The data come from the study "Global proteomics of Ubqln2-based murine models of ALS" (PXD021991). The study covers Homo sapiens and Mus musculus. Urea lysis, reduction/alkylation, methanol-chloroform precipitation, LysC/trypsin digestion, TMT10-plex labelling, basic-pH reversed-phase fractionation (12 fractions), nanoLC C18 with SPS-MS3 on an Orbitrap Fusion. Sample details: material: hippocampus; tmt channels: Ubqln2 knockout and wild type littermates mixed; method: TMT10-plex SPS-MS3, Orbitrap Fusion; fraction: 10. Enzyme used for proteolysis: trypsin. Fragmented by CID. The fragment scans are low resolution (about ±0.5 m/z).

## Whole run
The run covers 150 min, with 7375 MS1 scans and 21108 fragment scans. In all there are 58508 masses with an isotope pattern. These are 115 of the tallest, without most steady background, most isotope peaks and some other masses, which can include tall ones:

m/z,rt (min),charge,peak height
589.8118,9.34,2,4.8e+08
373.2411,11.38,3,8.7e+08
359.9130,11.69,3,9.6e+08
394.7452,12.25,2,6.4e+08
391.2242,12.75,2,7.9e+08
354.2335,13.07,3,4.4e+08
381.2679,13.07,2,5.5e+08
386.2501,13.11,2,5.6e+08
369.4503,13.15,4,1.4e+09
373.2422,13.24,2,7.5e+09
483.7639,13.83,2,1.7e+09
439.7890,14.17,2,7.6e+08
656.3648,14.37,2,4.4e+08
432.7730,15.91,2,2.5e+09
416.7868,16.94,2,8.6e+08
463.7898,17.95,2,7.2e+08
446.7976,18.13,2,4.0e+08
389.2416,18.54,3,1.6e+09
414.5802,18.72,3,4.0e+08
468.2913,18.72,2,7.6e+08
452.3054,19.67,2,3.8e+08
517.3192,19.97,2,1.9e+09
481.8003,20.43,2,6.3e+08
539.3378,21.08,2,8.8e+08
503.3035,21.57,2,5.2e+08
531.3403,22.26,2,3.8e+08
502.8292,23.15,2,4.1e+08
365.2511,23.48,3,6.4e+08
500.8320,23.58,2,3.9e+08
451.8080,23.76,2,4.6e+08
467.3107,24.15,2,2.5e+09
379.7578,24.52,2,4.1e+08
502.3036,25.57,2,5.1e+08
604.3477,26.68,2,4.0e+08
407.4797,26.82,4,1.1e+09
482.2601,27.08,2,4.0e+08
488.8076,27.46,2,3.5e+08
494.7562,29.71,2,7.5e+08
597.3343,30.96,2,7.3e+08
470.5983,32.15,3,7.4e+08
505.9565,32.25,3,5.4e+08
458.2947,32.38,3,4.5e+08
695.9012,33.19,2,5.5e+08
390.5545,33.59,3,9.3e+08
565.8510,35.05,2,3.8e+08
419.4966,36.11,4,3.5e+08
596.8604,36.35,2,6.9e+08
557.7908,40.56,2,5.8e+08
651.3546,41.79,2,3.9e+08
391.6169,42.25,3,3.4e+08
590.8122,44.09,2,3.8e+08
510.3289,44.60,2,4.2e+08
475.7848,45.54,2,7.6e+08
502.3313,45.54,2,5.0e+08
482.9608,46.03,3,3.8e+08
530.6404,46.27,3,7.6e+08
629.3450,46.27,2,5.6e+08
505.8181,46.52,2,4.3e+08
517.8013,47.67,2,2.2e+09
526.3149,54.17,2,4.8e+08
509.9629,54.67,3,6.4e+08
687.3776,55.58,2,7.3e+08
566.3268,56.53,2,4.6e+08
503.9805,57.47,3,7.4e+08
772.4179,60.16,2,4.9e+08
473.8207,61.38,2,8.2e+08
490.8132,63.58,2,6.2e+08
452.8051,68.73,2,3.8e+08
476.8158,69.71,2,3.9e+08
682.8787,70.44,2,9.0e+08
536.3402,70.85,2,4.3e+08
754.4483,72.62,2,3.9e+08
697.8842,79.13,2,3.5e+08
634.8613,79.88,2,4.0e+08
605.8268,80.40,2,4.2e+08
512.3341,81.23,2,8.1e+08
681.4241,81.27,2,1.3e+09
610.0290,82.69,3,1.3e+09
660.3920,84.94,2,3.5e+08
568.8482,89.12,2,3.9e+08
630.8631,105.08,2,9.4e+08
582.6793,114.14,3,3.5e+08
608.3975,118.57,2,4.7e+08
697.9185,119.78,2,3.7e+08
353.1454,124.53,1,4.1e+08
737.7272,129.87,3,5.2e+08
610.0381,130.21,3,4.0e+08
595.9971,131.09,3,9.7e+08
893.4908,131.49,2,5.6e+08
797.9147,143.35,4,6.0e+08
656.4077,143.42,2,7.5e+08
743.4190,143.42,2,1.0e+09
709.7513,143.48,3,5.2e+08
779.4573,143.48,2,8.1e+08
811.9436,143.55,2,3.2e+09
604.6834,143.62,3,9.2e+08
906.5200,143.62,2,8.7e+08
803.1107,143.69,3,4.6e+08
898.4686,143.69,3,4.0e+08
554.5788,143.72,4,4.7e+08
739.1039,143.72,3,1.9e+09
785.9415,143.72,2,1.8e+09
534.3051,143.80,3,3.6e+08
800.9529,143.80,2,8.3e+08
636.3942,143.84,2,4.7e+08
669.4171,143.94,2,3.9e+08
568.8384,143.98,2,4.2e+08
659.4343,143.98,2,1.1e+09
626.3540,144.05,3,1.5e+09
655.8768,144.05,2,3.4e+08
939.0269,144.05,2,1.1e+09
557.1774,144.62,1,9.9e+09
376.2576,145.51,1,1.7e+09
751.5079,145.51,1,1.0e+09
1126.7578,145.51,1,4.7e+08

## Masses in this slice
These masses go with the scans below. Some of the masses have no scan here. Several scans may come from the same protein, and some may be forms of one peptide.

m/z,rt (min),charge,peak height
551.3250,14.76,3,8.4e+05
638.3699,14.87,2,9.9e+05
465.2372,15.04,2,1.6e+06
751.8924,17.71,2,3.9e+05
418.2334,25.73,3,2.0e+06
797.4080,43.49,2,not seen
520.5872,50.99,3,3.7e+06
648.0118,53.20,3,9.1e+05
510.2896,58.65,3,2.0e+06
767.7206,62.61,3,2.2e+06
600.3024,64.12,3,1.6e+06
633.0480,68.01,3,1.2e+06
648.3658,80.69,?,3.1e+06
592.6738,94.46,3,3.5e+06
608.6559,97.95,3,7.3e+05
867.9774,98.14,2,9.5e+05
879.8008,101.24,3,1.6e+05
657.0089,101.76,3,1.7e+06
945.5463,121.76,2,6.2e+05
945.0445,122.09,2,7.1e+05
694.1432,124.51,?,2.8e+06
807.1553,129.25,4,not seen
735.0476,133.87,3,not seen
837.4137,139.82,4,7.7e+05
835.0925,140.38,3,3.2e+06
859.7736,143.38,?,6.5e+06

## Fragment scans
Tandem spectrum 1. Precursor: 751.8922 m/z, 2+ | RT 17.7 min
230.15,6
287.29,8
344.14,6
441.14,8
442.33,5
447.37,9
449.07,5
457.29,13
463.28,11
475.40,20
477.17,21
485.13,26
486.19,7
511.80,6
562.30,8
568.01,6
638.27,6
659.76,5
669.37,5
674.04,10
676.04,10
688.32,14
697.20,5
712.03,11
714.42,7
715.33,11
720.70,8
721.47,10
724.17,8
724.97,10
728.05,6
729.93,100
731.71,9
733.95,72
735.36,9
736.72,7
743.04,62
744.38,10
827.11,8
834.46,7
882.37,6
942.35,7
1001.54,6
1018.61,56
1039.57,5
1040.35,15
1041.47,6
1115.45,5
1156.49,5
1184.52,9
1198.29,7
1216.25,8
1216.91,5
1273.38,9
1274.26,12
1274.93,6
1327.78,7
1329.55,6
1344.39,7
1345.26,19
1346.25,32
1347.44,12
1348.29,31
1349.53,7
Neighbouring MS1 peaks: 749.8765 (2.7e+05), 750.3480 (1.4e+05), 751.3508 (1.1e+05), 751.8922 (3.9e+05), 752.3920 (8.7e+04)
Top candidate: [TMT6plex]-GPTPSGTNVGSSGR [99%]
Protein: Protein transport protein Sec61 subunit beta (Sec61b, Q9CQS8)
Interpreted peaks: 463.28 -> y5 | 562.30 -> y6 | 676.04 -> y7 | 834.46 -> y9 | 1018.61 -> y11 | 1216.25 -> y13 | 287.29 -> b1 | 485.13 -> b3 | 669.37 -> b5 | 1040.35 -> b9 | 1184.52 -> b11 | 457.29 -> a3 | 1156.49 -> a11 | 743.04 -> p-H2O(2+) | 486.19 -> b3 iso1 | 1041.47 -> b9 iso1

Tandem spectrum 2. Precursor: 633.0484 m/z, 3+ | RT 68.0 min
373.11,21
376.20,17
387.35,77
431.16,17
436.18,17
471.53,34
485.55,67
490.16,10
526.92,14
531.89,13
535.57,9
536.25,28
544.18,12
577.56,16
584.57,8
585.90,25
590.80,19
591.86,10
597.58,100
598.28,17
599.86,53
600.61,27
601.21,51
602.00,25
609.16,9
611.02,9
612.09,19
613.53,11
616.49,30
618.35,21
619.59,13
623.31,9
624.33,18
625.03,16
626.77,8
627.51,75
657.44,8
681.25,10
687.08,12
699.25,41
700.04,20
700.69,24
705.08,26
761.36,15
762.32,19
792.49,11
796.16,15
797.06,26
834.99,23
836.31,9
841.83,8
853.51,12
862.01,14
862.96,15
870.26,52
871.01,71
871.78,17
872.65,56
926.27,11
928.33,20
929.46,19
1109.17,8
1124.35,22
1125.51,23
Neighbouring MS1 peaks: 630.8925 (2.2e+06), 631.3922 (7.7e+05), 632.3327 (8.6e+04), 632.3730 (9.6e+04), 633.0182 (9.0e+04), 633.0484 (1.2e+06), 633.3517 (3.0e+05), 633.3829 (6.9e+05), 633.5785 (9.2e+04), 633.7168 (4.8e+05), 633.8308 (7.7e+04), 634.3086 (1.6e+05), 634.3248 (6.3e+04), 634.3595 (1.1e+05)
Top candidate: [TMT6plex]-GK[TMT6plex]EPVTQPLGGSIR [99%]
Protein: Microtubule-associated serine/threonine-protein kinase 4 (Mast4, Q811L6)
Interpreted peaks: 699.25 -> y7 | 928.33 -> y9 | 1124.35 -> y11 | 387.35 -> b3(2+) | 870.26 -> b4 | 485.55 -> b5(2+) | 599.86 -> b7(2+) | 705.08 -> b9(2+) | 862.01 -> b13(2+)

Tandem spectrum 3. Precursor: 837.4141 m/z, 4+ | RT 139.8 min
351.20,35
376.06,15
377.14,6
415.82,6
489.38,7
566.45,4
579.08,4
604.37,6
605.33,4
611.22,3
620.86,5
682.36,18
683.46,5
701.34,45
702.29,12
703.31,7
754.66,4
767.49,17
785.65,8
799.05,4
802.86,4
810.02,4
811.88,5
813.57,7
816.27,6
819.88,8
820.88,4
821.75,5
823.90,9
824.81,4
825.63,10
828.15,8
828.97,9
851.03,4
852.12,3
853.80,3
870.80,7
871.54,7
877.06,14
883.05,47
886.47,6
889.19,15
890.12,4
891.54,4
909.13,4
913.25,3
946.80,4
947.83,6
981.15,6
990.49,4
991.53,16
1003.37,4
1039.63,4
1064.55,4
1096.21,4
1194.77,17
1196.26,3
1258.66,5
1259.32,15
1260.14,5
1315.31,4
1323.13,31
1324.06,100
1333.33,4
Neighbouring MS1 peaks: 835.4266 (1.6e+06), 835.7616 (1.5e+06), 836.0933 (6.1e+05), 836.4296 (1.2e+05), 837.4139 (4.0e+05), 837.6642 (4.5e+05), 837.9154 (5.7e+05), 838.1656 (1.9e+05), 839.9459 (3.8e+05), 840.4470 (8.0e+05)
Top candidate: [TMT6plex]-GQPVAPYNTTQFLMDDHDQEEPDLK[TMT6plex] [99%]
Protein: Protein HEXIM1 (Hexim1, Q8R409)
Interpreted peaks: 376.06 -> y1 | 489.38 -> y2 | 604.37 -> y3 | 701.34 -> y4 | 351.20 -> y4(2+) | 981.15 -> y14(2+) | 1333.33 -> y20(2+) | 611.22 -> b4 | 682.36 -> b5 | 1258.66 -> b10 | 767.49 -> b12(2+) | 823.90 -> b13(2+) | 1194.77 -> b19(2+) | 1259.32 -> b20(2+) | 1324.06 -> b21(2+) | 889.19 -> y20(3+) or b14(2+) | 702.29 -> y4 iso1

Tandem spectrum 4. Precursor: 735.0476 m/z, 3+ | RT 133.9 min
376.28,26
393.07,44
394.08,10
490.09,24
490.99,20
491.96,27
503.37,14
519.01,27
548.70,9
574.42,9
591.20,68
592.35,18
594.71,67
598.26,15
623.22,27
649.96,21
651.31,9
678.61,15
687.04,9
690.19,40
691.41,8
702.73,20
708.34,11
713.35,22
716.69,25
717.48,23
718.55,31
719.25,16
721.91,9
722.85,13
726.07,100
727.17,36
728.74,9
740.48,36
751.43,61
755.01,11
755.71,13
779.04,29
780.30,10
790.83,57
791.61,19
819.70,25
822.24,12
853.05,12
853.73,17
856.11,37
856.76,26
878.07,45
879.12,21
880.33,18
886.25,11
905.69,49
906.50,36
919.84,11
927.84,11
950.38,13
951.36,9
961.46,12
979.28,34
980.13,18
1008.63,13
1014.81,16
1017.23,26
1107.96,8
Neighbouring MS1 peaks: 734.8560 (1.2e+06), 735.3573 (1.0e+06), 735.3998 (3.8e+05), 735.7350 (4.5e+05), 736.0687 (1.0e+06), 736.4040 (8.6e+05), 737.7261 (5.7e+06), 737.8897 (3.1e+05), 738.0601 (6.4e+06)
Top candidate: [TMT6plex]-VSPNLPC[Carbamidomethyl]VVQEGAMVM[Oxidation]AR [90%]
Protein: Pyrroline-5-carboxylate reductase 3 (Pycr3, Q9DCC4)
Interpreted peaks: 393.07 -> y3 | 623.22 -> y5 | 751.43 -> y7 | 740.48 -> b5 | 598.26 -> b9(2+) | 790.83 -> b13(2+) | 905.69 -> b15(2+) | 979.28 -> b16(2+) | 394.08 -> y3 iso1

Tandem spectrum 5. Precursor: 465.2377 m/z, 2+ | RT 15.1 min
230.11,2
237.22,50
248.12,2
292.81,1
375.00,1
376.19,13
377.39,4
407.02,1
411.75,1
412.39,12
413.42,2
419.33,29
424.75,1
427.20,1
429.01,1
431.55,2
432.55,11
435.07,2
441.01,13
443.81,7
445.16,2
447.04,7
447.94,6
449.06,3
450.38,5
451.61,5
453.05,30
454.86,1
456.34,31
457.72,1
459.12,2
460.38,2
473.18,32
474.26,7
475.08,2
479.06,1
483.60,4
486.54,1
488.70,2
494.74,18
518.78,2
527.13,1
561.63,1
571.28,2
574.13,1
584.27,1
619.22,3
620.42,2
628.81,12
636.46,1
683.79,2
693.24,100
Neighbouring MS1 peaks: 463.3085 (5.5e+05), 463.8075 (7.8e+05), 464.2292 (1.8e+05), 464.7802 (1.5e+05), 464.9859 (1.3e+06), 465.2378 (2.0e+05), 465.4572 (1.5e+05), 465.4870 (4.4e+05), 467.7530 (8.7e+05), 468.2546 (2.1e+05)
Top candidate: not identified

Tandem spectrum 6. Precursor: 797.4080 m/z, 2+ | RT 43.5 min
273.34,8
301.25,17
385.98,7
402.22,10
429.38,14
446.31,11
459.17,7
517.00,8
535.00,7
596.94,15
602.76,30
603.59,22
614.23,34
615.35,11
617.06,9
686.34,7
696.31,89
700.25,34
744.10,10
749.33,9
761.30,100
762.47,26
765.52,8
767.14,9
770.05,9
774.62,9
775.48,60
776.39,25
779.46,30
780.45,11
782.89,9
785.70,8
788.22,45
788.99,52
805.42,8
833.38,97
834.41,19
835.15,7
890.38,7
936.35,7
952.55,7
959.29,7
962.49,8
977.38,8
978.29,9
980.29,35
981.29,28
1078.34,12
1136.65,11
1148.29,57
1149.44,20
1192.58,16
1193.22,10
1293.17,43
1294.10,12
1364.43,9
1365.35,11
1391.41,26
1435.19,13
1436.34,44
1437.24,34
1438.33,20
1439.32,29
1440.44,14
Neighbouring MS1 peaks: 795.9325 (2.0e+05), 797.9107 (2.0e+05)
Top candidate: [TMT6plex]-ATGGTSEFPAPSSR [99%]
Protein: Microtubule-associated serine/threonine-protein kinase 4 (Mast4, Q811L6)
Interpreted peaks: 446.31 -> y4 | 517.00 -> y5 | 614.23 -> y6 | 761.30 -> y7 | 890.38 -> y8 | 977.38 -> y9 | 1078.34 -> y10 | 1192.58 -> y12 | 596.94 -> y12(2+) | 301.25 -> b1 | 402.22 -> b2 | 459.17 -> b3 | 617.06 -> b5 | 833.38 -> b7 | 980.29 -> b8 | 1148.29 -> b10 | 959.29 -> y9-H2O | 686.34 -> b6-H2O | 962.49 -> b8-H2O | 273.34 -> a1 | 952.55 -> a8 | 788.22 -> p-H2O(2+) | 615.35 -> y6 iso1 | 762.47 -> y7 iso1 | 834.41 -> b7 iso1 | 1149.44 -> b10 iso1

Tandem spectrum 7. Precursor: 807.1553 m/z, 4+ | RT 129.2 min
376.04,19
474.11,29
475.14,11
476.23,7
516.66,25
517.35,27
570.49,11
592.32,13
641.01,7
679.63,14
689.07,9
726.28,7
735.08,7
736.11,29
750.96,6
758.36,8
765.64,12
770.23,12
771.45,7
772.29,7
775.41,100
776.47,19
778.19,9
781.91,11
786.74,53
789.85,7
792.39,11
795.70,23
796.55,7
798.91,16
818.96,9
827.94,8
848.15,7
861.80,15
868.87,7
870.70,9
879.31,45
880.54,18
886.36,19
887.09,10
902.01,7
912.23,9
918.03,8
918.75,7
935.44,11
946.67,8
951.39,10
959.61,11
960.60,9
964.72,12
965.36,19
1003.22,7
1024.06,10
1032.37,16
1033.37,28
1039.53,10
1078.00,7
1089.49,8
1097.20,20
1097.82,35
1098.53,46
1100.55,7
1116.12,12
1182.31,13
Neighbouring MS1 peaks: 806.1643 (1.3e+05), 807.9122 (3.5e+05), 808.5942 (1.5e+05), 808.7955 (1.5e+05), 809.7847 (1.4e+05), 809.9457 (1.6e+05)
Top candidate: [TMT6plex]-AYHEQLSVAEITN[Deamidated]AC[Carbamidomethyl]FEPANQM[Oxidation]VK[TMT6plex] [35%] / [TMT6plex]-AYHEQ[Deamidated]LSVAEITNAC[Carbamidomethyl]FEPANQM[Oxidation]VK[TMT6plex] [25%] / [TMT6plex]-AYHEQLSVAEITNAC[Carbamidomethyl]FEPAN[Deamidated]QM[Oxidation]VK[TMT6plex] [10%] / [TMT6plex]-AYHEQLSVAEITNAC[Carbamidomethyl]FEPANQ[Deamidated]M[Oxidation]VK[TMT6plex] [5%] / something unlisted [25%]
Protein: Tubulin alpha-4A chain (Tuba4a, P68368) (or a close relative), if the peptide is right
Interpreted peaks (first sequence): 935.44 -> y6 | 1032.37 -> y7 | 735.08 -> y10(2+) | 827.94 -> y12(2+) | 679.63 -> b10(2+) | 736.11 -> b11(2+) | 786.74 -> b12(2+) | 879.31 -> b14(2+) | 959.61 -> b15(2+) | 1033.37 -> b16(2+) | 1097.82 -> b17(2+) | 1024.06 -> b16-H2O(2+) | 376.04 -> y1 or y4(2+)

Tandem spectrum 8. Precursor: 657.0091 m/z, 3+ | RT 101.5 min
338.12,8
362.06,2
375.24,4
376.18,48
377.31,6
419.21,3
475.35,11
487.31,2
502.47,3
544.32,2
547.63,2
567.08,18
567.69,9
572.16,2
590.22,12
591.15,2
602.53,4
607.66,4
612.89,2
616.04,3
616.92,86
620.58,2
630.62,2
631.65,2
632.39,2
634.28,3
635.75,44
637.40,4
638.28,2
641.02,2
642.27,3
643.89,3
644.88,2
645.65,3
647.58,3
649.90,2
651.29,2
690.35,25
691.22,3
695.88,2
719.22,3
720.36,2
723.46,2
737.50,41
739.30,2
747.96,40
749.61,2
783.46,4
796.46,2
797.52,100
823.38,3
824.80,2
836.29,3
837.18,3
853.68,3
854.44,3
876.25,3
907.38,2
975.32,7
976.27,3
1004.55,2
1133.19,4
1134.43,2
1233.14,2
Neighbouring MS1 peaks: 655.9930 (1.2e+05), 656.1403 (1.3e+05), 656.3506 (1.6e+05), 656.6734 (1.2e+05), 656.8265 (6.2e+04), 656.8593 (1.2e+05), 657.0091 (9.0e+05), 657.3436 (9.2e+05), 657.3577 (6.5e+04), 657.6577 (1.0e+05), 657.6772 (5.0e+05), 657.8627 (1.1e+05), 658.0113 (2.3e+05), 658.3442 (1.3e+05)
Top candidate: [TMT6plex]-C[Carbamidomethyl]SN[Deamidated]GVQQEVFDVK[TMT6plex] [95%]
Protein: Formin-2 (Fmn2, Q9JL04)
Interpreted peaks: 376.18 -> y1 | 475.35 -> y2 | 590.22 -> y3 | 737.50 -> y4 | 836.29 -> y5 | 876.25 -> b6 | 567.08 -> b8(2+) | 616.92 -> b9(2+) | 690.35 -> b10(2+) | 747.96 -> b11(2+) | 797.52 -> b12(2+) | 719.22 -> y4-H2O | 377.31 -> y1 iso1 | 591.15 -> y3 iso1

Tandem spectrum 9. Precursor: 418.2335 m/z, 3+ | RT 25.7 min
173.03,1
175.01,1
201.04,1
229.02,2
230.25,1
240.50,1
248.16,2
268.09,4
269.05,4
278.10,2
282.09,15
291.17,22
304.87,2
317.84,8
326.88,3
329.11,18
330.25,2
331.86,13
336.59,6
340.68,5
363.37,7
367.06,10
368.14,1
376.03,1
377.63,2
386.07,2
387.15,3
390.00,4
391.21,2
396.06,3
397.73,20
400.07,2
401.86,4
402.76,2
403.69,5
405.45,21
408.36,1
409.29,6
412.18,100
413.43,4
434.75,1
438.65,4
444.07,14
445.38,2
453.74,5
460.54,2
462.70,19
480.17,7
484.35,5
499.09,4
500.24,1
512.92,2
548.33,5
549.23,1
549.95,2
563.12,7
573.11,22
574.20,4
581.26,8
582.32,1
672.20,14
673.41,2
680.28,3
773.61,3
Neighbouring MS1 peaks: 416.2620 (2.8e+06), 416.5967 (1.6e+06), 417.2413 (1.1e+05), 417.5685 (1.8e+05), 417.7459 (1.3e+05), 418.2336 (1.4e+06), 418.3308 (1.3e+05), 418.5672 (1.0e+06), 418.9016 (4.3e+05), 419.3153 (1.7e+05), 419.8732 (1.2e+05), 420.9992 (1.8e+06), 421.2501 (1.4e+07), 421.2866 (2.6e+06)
Top candidate: [TMT6plex]-HLTVEDGPR [99%]
Protein: Neurochondrin (Ncdn, Q9Z0E0)
Interpreted peaks: 329.11 -> y3 | 444.07 -> y4 | 573.11 -> y5 | 672.20 -> y6 | 336.59 -> y6(2+) | 387.15 -> y7(2+) | 367.06 -> b1 | 480.17 -> b2 | 581.26 -> b3 | 291.17 -> b3(2+) | 680.28 -> b4 | 340.68 -> b4(2+) | 405.45 -> b5(2+) | 462.70 -> b6(2+) | 331.86 -> b4-H2O(2+) | 412.18 -> p-H2O(3+) | 368.14 -> b1 iso1 | 574.20 -> y5 iso1 | 582.32 -> b3 iso1

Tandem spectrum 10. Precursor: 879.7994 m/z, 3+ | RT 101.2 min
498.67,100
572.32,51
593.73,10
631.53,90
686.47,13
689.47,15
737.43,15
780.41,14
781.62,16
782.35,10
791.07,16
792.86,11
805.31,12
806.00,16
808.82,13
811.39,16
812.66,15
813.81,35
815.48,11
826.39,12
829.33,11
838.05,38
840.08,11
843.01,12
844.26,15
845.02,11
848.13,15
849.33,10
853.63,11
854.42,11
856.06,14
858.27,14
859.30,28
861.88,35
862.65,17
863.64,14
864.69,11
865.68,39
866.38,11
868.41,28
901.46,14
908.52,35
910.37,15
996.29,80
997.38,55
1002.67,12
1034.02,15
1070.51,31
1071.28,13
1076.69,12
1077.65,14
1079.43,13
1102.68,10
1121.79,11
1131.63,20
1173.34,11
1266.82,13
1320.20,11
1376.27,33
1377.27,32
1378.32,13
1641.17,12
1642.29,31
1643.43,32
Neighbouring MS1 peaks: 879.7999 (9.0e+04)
Top candidate: not identified

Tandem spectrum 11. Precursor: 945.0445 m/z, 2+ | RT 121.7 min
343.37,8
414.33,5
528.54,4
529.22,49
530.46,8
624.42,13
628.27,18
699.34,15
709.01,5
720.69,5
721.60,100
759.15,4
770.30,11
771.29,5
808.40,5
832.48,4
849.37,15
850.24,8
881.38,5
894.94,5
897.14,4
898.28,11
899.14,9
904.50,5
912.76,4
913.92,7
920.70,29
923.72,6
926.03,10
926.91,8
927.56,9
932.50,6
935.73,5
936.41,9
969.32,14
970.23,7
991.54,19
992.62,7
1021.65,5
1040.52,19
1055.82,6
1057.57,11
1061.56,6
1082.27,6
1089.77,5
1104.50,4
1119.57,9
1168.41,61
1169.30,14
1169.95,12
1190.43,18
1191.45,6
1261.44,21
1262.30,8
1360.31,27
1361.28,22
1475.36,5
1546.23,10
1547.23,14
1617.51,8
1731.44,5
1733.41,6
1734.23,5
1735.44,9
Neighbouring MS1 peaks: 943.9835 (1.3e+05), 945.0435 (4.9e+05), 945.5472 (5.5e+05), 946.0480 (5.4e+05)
Top candidate: [TMT6plex]-LADVAAQAAQPPALAPR [99%]
Protein: Isoform 3 of Elongation factor 1-delta (Eef1d, P57776-3) (or a close relative)
Interpreted peaks: 624.42 -> y6 | 721.60 -> y7 | 849.37 -> y8 | 920.70 -> y9 | 991.54 -> y10 | 1119.57 -> y11 | 1190.43 -> y12 | 1261.44 -> y13 | 414.33 -> b2 | 529.22 -> b3 | 628.27 -> b4 | 699.34 -> b5 | 770.30 -> b6 | 898.28 -> b7 | 969.32 -> b8 | 1040.52 -> b9 | 1168.41 -> b10 | 832.48 -> y8-NH3 | 881.38 -> b7-NH3 | 771.29 -> b6 iso1 | 850.24 -> y8 iso1 | 970.23 -> b8 iso1 | 992.62 -> y10 iso1 | 1169.30 -> b10 iso1 | 1191.45 -> y12 iso1 | 1262.30 -> y13 iso1

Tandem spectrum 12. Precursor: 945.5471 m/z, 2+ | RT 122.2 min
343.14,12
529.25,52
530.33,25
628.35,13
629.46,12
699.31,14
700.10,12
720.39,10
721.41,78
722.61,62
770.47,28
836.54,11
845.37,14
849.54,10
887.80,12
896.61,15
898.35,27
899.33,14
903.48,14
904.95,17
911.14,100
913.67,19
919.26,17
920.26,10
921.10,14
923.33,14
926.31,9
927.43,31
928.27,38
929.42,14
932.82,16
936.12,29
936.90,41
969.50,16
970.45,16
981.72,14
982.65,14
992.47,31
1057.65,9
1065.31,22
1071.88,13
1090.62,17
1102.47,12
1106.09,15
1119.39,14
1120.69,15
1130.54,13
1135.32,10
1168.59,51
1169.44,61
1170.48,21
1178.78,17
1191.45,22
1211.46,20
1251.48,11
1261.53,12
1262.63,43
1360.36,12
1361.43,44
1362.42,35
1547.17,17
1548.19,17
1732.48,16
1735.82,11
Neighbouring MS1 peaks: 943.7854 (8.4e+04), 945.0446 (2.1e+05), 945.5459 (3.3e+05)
Top candidate: [TMT6plex]-LADVAAQAAQPPALAPR as its M+1 isotope [99%]
Protein: Isoform 3 of Elongation factor 1-delta (Eef1d, P57776-3) (or a close relative)
Interpreted peaks: 721.41 -> y7 | 849.54 -> y8 | 1119.39 -> y11 | 1261.53 -> y13 | 529.25 -> b3 | 628.35 -> b4 | 699.31 -> b5 | 770.47 -> b6 | 898.35 -> b7 | 969.50 -> b8 | 1168.59 -> b10 | 903.48 -> y9-NH3 | 1102.47 -> y11-NH3 | 343.14 -> y3 or b1 | 936.12 -> p-H2O(2+) | 936.90 -> p-NH3(2+) | 899.33 -> b7 iso1

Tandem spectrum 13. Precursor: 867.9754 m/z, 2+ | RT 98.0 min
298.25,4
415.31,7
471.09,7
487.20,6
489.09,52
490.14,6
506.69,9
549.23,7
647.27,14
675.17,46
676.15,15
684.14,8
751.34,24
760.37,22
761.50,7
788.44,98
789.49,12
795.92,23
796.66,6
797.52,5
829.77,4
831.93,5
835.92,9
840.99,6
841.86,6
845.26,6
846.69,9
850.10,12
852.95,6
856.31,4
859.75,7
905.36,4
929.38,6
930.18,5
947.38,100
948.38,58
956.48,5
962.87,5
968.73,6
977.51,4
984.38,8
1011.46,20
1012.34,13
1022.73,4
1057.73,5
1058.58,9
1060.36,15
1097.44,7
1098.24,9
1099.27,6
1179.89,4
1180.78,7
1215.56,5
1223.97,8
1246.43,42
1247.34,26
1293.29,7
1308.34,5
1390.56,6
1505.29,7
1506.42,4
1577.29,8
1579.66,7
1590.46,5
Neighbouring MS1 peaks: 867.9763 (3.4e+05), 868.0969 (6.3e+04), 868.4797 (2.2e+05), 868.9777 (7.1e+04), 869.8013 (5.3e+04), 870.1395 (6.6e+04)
Top candidate: [TMT6plex]-GSDWIPVGSSGSK[TMT6plex] [99%]
Protein: Neurochondrin (Ncdn, Q9Z0E0)
Interpreted peaks: 751.34 -> y6 | 850.10 -> y7 | 947.38 -> y8 | 1060.36 -> y9 | 1246.43 -> y10 | 489.09 -> b3 | 675.17 -> b4 | 788.44 -> b5 | 984.38 -> b7 | 1215.56 -> b10 | 929.38 -> y8-H2O | 471.09 -> b3-H2O | 647.27 -> a4 | 760.37 -> a5 | 956.48 -> a7 | 490.14 -> b3 iso1 | 676.15 -> b4 iso1 | 789.49 -> b5 iso1 | 948.38 -> y8 iso1 | 1247.34 -> y10 iso1

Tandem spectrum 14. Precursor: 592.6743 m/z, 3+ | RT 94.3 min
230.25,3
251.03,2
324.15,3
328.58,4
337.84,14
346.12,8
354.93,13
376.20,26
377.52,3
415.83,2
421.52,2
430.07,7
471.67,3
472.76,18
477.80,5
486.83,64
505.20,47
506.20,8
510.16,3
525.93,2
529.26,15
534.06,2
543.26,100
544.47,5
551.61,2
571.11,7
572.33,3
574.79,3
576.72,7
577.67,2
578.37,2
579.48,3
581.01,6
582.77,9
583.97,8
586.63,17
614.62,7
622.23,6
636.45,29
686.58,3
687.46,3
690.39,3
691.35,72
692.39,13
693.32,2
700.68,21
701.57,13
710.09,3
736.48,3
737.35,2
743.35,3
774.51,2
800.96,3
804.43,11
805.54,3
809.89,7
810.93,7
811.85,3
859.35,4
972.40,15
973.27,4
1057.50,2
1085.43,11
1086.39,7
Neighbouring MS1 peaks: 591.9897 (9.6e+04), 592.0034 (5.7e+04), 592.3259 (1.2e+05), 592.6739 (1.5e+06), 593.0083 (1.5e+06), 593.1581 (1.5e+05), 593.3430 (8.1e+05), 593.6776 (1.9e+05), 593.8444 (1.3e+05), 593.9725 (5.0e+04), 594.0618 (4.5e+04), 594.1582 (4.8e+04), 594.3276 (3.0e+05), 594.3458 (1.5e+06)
Top candidate: [TMT6plex]-RDSSPSLIWEK[TMT6plex] [99%]
Protein: Formin-2 (Fmn2, Q9JL04)
Interpreted peaks: 376.20 -> y1 | 505.20 -> y2 | 691.35 -> y3 | 346.12 -> y3(2+) | 804.43 -> y4 | 251.03 -> b2(2+) | 859.35 -> b6 | 430.07 -> b6(2+) | 972.40 -> b7 | 486.83 -> b7(2+) | 1085.43 -> b8 | 543.26 -> b8(2+) | 636.45 -> b9(2+) | 700.68 -> b10(2+) | 586.63 -> p-H2O(3+) | 506.20 -> y2 iso1 | 692.39 -> y3 iso1 | 805.54 -> y4 iso1 | 973.27 -> b7 iso1 | 1086.39 -> b8 iso1

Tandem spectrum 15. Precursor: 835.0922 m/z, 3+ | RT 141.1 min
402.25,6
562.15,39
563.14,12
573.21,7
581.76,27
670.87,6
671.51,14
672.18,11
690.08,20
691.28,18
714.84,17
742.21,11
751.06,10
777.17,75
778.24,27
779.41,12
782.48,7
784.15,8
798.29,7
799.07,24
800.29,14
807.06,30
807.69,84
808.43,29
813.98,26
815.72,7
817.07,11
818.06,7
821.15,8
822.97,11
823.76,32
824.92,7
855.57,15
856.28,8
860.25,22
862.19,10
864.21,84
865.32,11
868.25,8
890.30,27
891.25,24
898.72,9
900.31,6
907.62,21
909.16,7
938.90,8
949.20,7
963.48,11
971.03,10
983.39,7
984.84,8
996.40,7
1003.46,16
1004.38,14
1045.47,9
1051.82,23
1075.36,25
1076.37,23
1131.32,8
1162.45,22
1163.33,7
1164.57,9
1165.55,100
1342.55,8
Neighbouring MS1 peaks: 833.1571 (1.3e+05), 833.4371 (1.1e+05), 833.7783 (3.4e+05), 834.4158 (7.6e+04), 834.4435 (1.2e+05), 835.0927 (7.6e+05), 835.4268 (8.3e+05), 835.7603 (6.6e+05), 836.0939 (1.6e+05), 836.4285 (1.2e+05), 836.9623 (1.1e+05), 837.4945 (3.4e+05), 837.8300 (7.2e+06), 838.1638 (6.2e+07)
Top candidate: [TMT6plex]-MEQNQSQSPLQLLSQC[Carbamidomethyl]NIR [99%]
Protein: Prickle-like protein 2 (Prickle2, Q80Y24)
Interpreted peaks: 402.25 -> y3 | 562.15 -> y4 | 690.08 -> y5 | 777.17 -> y6 | 890.30 -> y7 | 1003.46 -> y8 | 1131.32 -> y9 | 671.51 -> y11(2+) | 714.84 -> y12(2+) | 860.25 -> b5 | 1075.36 -> b7 | 1162.45 -> b8 | 581.76 -> b8(2+) | 751.06 -> b11(2+) | 807.69 -> b12(2+) | 864.21 -> b13(2+) | 907.62 -> b14(2+) | 1165.55 -> b18(2+) | 672.18 -> y5-H2O | 798.29 -> b12-H2O(2+) | 563.14 -> y4 iso1 | 778.24 -> y6 iso1 | 1163.33 -> b8 iso1

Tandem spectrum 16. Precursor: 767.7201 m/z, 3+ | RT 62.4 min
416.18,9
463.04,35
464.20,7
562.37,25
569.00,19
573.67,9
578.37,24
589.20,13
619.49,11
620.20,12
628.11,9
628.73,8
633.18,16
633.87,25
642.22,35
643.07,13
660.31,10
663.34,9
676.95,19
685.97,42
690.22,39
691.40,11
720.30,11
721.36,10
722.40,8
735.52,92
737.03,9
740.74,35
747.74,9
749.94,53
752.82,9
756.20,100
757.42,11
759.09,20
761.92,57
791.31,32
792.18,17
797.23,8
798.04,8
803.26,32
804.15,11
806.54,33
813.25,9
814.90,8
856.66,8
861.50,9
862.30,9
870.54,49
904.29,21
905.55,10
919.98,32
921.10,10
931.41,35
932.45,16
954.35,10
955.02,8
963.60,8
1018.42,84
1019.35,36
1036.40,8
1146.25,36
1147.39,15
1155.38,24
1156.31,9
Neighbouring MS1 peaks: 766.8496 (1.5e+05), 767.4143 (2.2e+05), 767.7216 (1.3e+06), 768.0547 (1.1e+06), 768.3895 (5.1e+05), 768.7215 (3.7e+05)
Top candidate: [TMT6plex]-TEEAMLNQHSQLQVSSNR [99%]
Protein: Prickle-like protein 2 (Prickle2, Q80Y24)
Interpreted peaks: 463.04 -> y4 | 690.22 -> y6 | 803.26 -> y7 | 931.41 -> y8 | 1155.38 -> y10 | 578.37 -> y10(2+) | 756.20 -> y13(2+) | 856.66 -> y15(2+) | 589.20 -> b3 | 660.31 -> b4 | 791.31 -> b5 | 904.29 -> b6 | 1146.25 -> b8 | 685.97 -> b10(2+) | 749.94 -> b11(2+) | 806.54 -> b12(2+) | 870.54 -> b13(2+) | 919.98 -> b14(2+) | 963.60 -> b15(2+) | 861.50 -> b13-H2O(2+) | 642.22 -> y11(2+) or b9(2+) | 1018.42 -> y9 or b7 | 761.92 -> p-H2O(3+) | 464.20 -> y4 iso1 | 691.40 -> y6 iso1 | 792.18 -> b5 iso1 | 804.15 -> y7 iso1 | 932.45 -> y8 iso1 | 1147.39 -> b8 iso1 | 1156.31 -> y10 iso1

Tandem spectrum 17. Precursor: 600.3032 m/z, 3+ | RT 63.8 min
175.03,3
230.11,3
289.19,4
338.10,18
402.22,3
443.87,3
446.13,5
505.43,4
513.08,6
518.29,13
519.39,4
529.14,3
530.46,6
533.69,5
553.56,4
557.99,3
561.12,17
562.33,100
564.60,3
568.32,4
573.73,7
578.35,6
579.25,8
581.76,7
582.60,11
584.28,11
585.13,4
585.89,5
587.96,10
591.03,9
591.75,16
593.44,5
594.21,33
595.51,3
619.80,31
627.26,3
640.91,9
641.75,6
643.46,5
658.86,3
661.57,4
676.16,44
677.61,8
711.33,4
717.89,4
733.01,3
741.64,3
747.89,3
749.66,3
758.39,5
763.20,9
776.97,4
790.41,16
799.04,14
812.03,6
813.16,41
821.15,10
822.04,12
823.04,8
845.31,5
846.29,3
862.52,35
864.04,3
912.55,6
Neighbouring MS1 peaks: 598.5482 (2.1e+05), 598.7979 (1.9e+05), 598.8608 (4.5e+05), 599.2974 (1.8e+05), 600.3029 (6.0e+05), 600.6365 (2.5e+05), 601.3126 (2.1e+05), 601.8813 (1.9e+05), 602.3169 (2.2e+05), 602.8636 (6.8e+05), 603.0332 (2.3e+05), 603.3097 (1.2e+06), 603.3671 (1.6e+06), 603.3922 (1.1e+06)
Top candidate: [TMT6plex]-SEDDGGFSTRPFVR [99%]
Protein: ubiquitinyl hydrolase 1 (Usp31, E9Q6Y8)
Interpreted peaks: 175.03 -> y1 | 518.29 -> y4 | 862.52 -> y7 | 505.43 -> y8(2+) | 562.33 -> y10(2+) | 619.80 -> y11(2+) | 677.61 -> y12(2+) | 446.13 -> b2 | 561.12 -> b3 | 676.16 -> b4 | 790.41 -> b6 | 763.20 -> b12(2+) | 813.16 -> b13(2+) | 289.19 -> a1 | 594.21 -> p-H2O(3+) | 519.39 -> y4 iso1

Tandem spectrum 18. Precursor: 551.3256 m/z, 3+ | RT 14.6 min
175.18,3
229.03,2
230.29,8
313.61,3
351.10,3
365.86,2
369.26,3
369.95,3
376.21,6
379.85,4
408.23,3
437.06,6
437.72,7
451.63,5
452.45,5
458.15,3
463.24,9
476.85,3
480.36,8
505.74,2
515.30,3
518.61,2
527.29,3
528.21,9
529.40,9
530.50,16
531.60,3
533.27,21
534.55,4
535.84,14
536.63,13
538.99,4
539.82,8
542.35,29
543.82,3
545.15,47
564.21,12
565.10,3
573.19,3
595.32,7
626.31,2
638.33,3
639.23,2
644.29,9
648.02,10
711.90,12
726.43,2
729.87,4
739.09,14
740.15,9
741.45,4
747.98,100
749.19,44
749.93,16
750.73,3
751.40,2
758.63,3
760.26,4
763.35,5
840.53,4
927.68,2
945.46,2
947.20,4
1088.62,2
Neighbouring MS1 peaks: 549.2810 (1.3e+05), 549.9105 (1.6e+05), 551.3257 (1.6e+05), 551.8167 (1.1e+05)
Top candidate: [TMT6plex]-K[TMT6plex]GGGGSGETSK[TMT6plex] [99%]
Protein: Formin-2 (Fmn2, Q9JL04)
Interpreted peaks: 376.21 -> y1 | 463.24 -> y2 | 564.21 -> y3 | 533.27 -> y10(2+) | 644.29 -> b2 | 408.23 -> b5(2+) | 451.63 -> b6(2+) | 480.36 -> b7(2+) | 1088.62 -> b8 | 595.32 -> b9(2+) | 626.31 -> b2-H2O | 535.84 -> b8-H2O(2+) | 565.10 -> y3 iso1

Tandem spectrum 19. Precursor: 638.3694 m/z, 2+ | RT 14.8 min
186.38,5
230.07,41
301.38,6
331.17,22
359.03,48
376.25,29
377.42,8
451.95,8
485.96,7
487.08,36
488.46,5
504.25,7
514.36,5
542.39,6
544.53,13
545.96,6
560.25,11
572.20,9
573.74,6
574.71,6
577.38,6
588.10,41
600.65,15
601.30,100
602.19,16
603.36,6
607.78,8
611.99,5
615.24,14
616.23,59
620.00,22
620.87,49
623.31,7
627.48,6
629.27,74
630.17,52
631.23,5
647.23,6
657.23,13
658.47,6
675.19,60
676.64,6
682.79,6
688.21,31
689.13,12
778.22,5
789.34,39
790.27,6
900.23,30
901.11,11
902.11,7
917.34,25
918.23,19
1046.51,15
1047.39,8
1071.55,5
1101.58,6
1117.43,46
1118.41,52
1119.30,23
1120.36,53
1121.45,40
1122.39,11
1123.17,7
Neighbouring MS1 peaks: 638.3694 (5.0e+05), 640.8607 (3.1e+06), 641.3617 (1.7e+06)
Top candidate: [TMT6plex]-EQTSPQK[TMT6plex] [95%]
Protein: Protein ELYS (Ahctf1, Q8CJF7)
Interpreted peaks: 376.25 -> y1 | 504.25 -> y2 | 601.30 -> y3 | 688.21 -> y4 | 789.34 -> y5 | 917.34 -> y6 | 359.03 -> b1 | 487.08 -> b2 | 588.10 -> b3 | 675.19 -> b4 | 900.23 -> b6 | 657.23 -> b4-H2O | 331.17 -> a1 | 560.25 -> a3 | 647.23 -> a4 | 629.27 -> p-H2O(2+) | 377.42 -> y1 iso1 | 602.19 -> y3 iso1 | 689.13 -> y4 iso1 | 790.27 -> y5 iso1 | 901.11 -> b6 iso1 | 918.23 -> y6 iso1

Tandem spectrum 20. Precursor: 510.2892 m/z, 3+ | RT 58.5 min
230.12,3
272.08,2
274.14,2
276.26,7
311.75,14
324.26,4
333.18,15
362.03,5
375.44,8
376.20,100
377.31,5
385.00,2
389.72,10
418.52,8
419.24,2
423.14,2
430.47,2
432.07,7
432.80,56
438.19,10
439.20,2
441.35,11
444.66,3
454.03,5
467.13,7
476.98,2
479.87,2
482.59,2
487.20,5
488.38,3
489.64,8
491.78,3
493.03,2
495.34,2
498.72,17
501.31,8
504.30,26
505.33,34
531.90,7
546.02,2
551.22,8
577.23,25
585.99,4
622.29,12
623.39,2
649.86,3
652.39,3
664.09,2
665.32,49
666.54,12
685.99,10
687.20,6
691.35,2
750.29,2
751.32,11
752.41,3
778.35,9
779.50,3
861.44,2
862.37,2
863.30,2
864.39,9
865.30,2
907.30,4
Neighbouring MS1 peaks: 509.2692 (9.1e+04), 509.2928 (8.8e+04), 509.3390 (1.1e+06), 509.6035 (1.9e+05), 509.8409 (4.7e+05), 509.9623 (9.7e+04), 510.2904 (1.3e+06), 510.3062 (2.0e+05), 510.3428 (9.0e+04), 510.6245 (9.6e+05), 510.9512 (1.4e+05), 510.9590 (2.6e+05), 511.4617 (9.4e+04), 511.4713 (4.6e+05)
Top candidate: [TMT6plex]-AHIAQ[Deamidated]LC[Carbamidomethyl]EK[TMT6plex] [98%]
Protein: Clathrin heavy chain 1 (Cltc, Q68FD5) (or a close relative)
Interpreted peaks: 376.20 -> y1 | 505.33 -> y2 | 665.32 -> y3 | 333.18 -> y3(2+) | 778.35 -> y4 | 389.72 -> y4(2+) | 489.64 -> y6(2+) | 438.19 -> b2 | 551.22 -> b3 | 622.29 -> b4 | 311.75 -> b4(2+) | 751.32 -> b5 | 864.39 -> b6 | 432.80 -> b6(2+) | 577.23 -> b8(2+) | 487.20 -> y2-H2O | 377.31 -> y1 iso1 | 439.20 -> b2 iso1 | 623.39 -> b4 iso1 | 752.41 -> b5 iso1 | 779.50 -> y4 iso1 | 865.30 -> b6 iso1

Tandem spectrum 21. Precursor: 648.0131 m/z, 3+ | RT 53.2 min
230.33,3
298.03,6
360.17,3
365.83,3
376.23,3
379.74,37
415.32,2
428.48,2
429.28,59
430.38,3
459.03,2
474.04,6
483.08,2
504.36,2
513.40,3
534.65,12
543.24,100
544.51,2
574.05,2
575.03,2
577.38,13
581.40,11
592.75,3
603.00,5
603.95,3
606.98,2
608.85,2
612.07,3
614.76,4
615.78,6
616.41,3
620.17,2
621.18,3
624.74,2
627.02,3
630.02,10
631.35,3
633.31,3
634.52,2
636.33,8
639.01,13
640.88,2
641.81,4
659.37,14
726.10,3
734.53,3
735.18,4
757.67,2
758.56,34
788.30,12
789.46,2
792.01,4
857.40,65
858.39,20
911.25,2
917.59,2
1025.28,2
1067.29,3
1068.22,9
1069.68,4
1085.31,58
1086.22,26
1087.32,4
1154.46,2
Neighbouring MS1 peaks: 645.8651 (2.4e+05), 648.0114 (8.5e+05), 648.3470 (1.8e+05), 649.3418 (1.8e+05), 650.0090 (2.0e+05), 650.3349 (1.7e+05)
Top candidate: [TMT6plex]-TVTQVVPAEGQENGQR [99%]
Protein: Apoptotic chromatin condensation inducer in the nucleus (Acin1, Q9JIX8)
Interpreted peaks: 360.17 -> y3 | 474.04 -> y4 | 788.30 -> y7 | 459.03 -> y8(2+) | 1085.31 -> y10 | 543.24 -> y10(2+) | 592.75 -> y11(2+) | 659.37 -> b4 | 758.56 -> b5 | 379.74 -> b5(2+) | 857.40 -> b6 | 429.28 -> b6(2+) | 1154.46 -> b9 | 792.01 -> b13(2+) | 1068.22 -> y10-NH3 | 534.65 -> y10-NH3(2+) or y10-H2O(2+) | 789.46 -> y7 iso1 | 858.39 -> b6 iso1 | 1086.22 -> y10 iso1

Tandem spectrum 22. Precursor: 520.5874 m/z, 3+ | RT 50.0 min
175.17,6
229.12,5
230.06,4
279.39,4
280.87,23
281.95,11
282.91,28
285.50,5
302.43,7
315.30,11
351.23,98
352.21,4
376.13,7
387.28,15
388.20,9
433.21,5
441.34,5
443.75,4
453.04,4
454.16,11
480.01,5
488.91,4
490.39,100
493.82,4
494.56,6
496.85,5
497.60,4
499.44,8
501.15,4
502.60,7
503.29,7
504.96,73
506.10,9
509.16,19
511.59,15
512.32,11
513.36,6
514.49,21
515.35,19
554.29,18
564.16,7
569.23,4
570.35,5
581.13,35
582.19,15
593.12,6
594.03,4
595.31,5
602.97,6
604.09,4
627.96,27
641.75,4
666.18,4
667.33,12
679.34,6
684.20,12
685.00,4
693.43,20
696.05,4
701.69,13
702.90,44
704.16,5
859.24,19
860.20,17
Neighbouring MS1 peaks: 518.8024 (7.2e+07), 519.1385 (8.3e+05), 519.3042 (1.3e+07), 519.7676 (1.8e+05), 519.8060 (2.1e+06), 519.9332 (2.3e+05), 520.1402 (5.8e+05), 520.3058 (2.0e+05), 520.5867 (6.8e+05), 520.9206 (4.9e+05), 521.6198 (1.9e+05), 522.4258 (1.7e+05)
Top candidate: [TMT6plex]-AREDYDQFMR [99%]
Protein: Prickle-like protein 2 (Prickle2, Q80Y24)
Interpreted peaks: 175.17 -> y1 | 453.04 -> y3 | 581.13 -> y4 | 859.24 -> y6 | 351.23 -> b4(2+) | 490.39 -> b6(2+) | 554.29 -> b7(2+) | 627.96 -> b8(2+) | 693.43 -> b9(2+) | 564.16 -> y4-NH3 | 569.23 -> b3-NH3 | 684.20 -> b4-NH3 or b9-H2O(2+) | 514.49 -> p-H2O(3+) | 582.19 -> y4 iso1

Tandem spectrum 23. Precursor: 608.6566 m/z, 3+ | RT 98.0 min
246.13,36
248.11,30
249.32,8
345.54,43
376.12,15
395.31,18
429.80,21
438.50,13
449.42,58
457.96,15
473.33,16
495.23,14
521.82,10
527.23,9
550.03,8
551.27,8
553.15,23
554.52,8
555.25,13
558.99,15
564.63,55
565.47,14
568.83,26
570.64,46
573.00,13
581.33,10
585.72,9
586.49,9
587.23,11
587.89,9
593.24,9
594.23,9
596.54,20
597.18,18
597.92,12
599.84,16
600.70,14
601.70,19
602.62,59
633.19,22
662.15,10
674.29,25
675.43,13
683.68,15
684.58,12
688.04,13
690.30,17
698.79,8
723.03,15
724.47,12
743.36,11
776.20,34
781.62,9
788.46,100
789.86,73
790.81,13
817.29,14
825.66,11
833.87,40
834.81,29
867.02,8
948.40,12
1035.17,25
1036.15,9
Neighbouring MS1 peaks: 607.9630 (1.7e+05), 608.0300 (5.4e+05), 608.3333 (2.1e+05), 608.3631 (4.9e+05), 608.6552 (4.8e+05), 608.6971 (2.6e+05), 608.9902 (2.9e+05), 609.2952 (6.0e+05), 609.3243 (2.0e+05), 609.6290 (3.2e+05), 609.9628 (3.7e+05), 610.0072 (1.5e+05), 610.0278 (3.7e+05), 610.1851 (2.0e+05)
Top candidate: [TMT6plex]-PLLHVSMEETPDAR [99%]
Protein: Capping protein inhibiting regulator of actin like (Cracdl, E9Q3M9)
Interpreted peaks: 246.13 -> y2 | 457.96 -> y4 | 688.04 -> y6 | 817.29 -> y7 | 948.40 -> y8 | 1035.17 -> y9 | 553.15 -> b3 | 690.30 -> b4 | 345.54 -> b4(2+) | 395.31 -> b5(2+) | 568.83 -> b8(2+) | 633.19 -> b9(2+) | 789.86 -> b12(2+) | 825.66 -> b13(2+) | 683.68 -> b10(2+) or y12-H2O(2+) | 602.62 -> p-H2O(3+) | 1036.15 -> y9 iso1

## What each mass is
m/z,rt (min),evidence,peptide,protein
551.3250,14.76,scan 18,[TMT6plex]-K[TMT6plex]GGGGSGETSK[TMT6plex],Fmn2
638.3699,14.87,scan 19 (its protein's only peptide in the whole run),[TMT6plex]-EQTSPQK[TMT6plex],Ahctf1 (rests on one peptide)
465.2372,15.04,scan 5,unknown,-
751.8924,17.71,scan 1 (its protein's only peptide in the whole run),[TMT6plex]-GPTPSGTNVGSSGR,Sec61b (rests on one peptide)
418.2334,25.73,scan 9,[TMT6plex]-HLTVEDGPR,Ncdn
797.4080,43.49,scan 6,[TMT6plex]-ATGGTSEFPAPSSR,Mast4
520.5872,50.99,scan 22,[TMT6plex]-AREDYDQFMR,Prickle2
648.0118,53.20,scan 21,[TMT6plex]-TVTQVVPAEGQENGQR,Acin1
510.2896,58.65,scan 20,[TMT6plex]-AHIAQ[Deamidated]LC[Carbamidomethyl]EK[TMT6plex],Cltc (or a close relative)
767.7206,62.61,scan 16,[TMT6plex]-TEEAMLNQHSQLQVSSNR,Prickle2
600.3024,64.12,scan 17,[TMT6plex]-SEDDGGFSTRPFVR,Usp31
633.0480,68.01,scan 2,[TMT6plex]-GK[TMT6plex]EPVTQPLGGSIR,Mast4
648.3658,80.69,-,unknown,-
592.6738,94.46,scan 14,[TMT6plex]-RDSSPSLIWEK[TMT6plex],Fmn2
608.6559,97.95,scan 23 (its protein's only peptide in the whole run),[TMT6plex]-PLLHVSMEETPDAR,Cracdl (rests on one peptide)
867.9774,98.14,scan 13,[TMT6plex]-GSDWIPVGSSGSK[TMT6plex],Ncdn
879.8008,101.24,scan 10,unknown,-
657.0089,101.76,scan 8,[TMT6plex]-C[Carbamidomethyl]SN[Deamidated]GVQQEVFDVK[TMT6plex],Fmn2
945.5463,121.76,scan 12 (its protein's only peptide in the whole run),[TMT6plex]-LADVAAQAAQPPALAPR as its M+1 isotope,Eef1d (or a close relative) (rests on one peptide)
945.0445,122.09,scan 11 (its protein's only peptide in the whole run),[TMT6plex]-LADVAAQAAQPPALAPR,Eef1d (or a close relative) (rests on one peptide)
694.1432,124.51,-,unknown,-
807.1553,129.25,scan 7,[TMT6plex]-AYHEQLSVAEITN[Deamidated]AC[Carbamidomethyl]FEPANQM[Oxidation]VK[TMT6plex] (only a guess),"Tuba4a (or a close relative), if the peptide is right"
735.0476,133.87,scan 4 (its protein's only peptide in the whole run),[TMT6plex]-VSPNLPC[Carbamidomethyl]VVQEGAMVM[Oxidation]AR,Pycr3 (rests on one peptide)
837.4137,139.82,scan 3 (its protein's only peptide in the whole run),[TMT6plex]-GQPVAPYNTTQFLMDDHDQEEPDLK[TMT6plex],Hexim1 (rests on one peptide)
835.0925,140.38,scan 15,[TMT6plex]-MEQNQSQSPLQLLSQC[Carbamidomethyl]NIR,Prickle2
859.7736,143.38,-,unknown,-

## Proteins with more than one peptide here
- Scans 2 and 6: 2 peptides of Microtubule-associated serine/threonine-protein kinase 4 (Mast4, Q811L6). These scans cover residues 2229-2242 and 2484-2497 of its 2618 residues.
- Scans 8, 14 and 18: 3 peptides of Formin-2 (Fmn2, Q9JL04). These scans cover residues 49-59, 633-645 and 1163-1173 of its 1578 residues.
- Scans 9 and 13: 2 peptides of Neurochondrin (Ncdn, Q9Z0E0). These scans cover residues 293-305 and 470-478 of its 729 residues.
- Scans 15, 16 and 22: 3 peptides of Prickle-like protein 2 (Prickle2, Q80Y24). These scans cover residues 347-364, 407-425 and 720-729 of its 845 residues.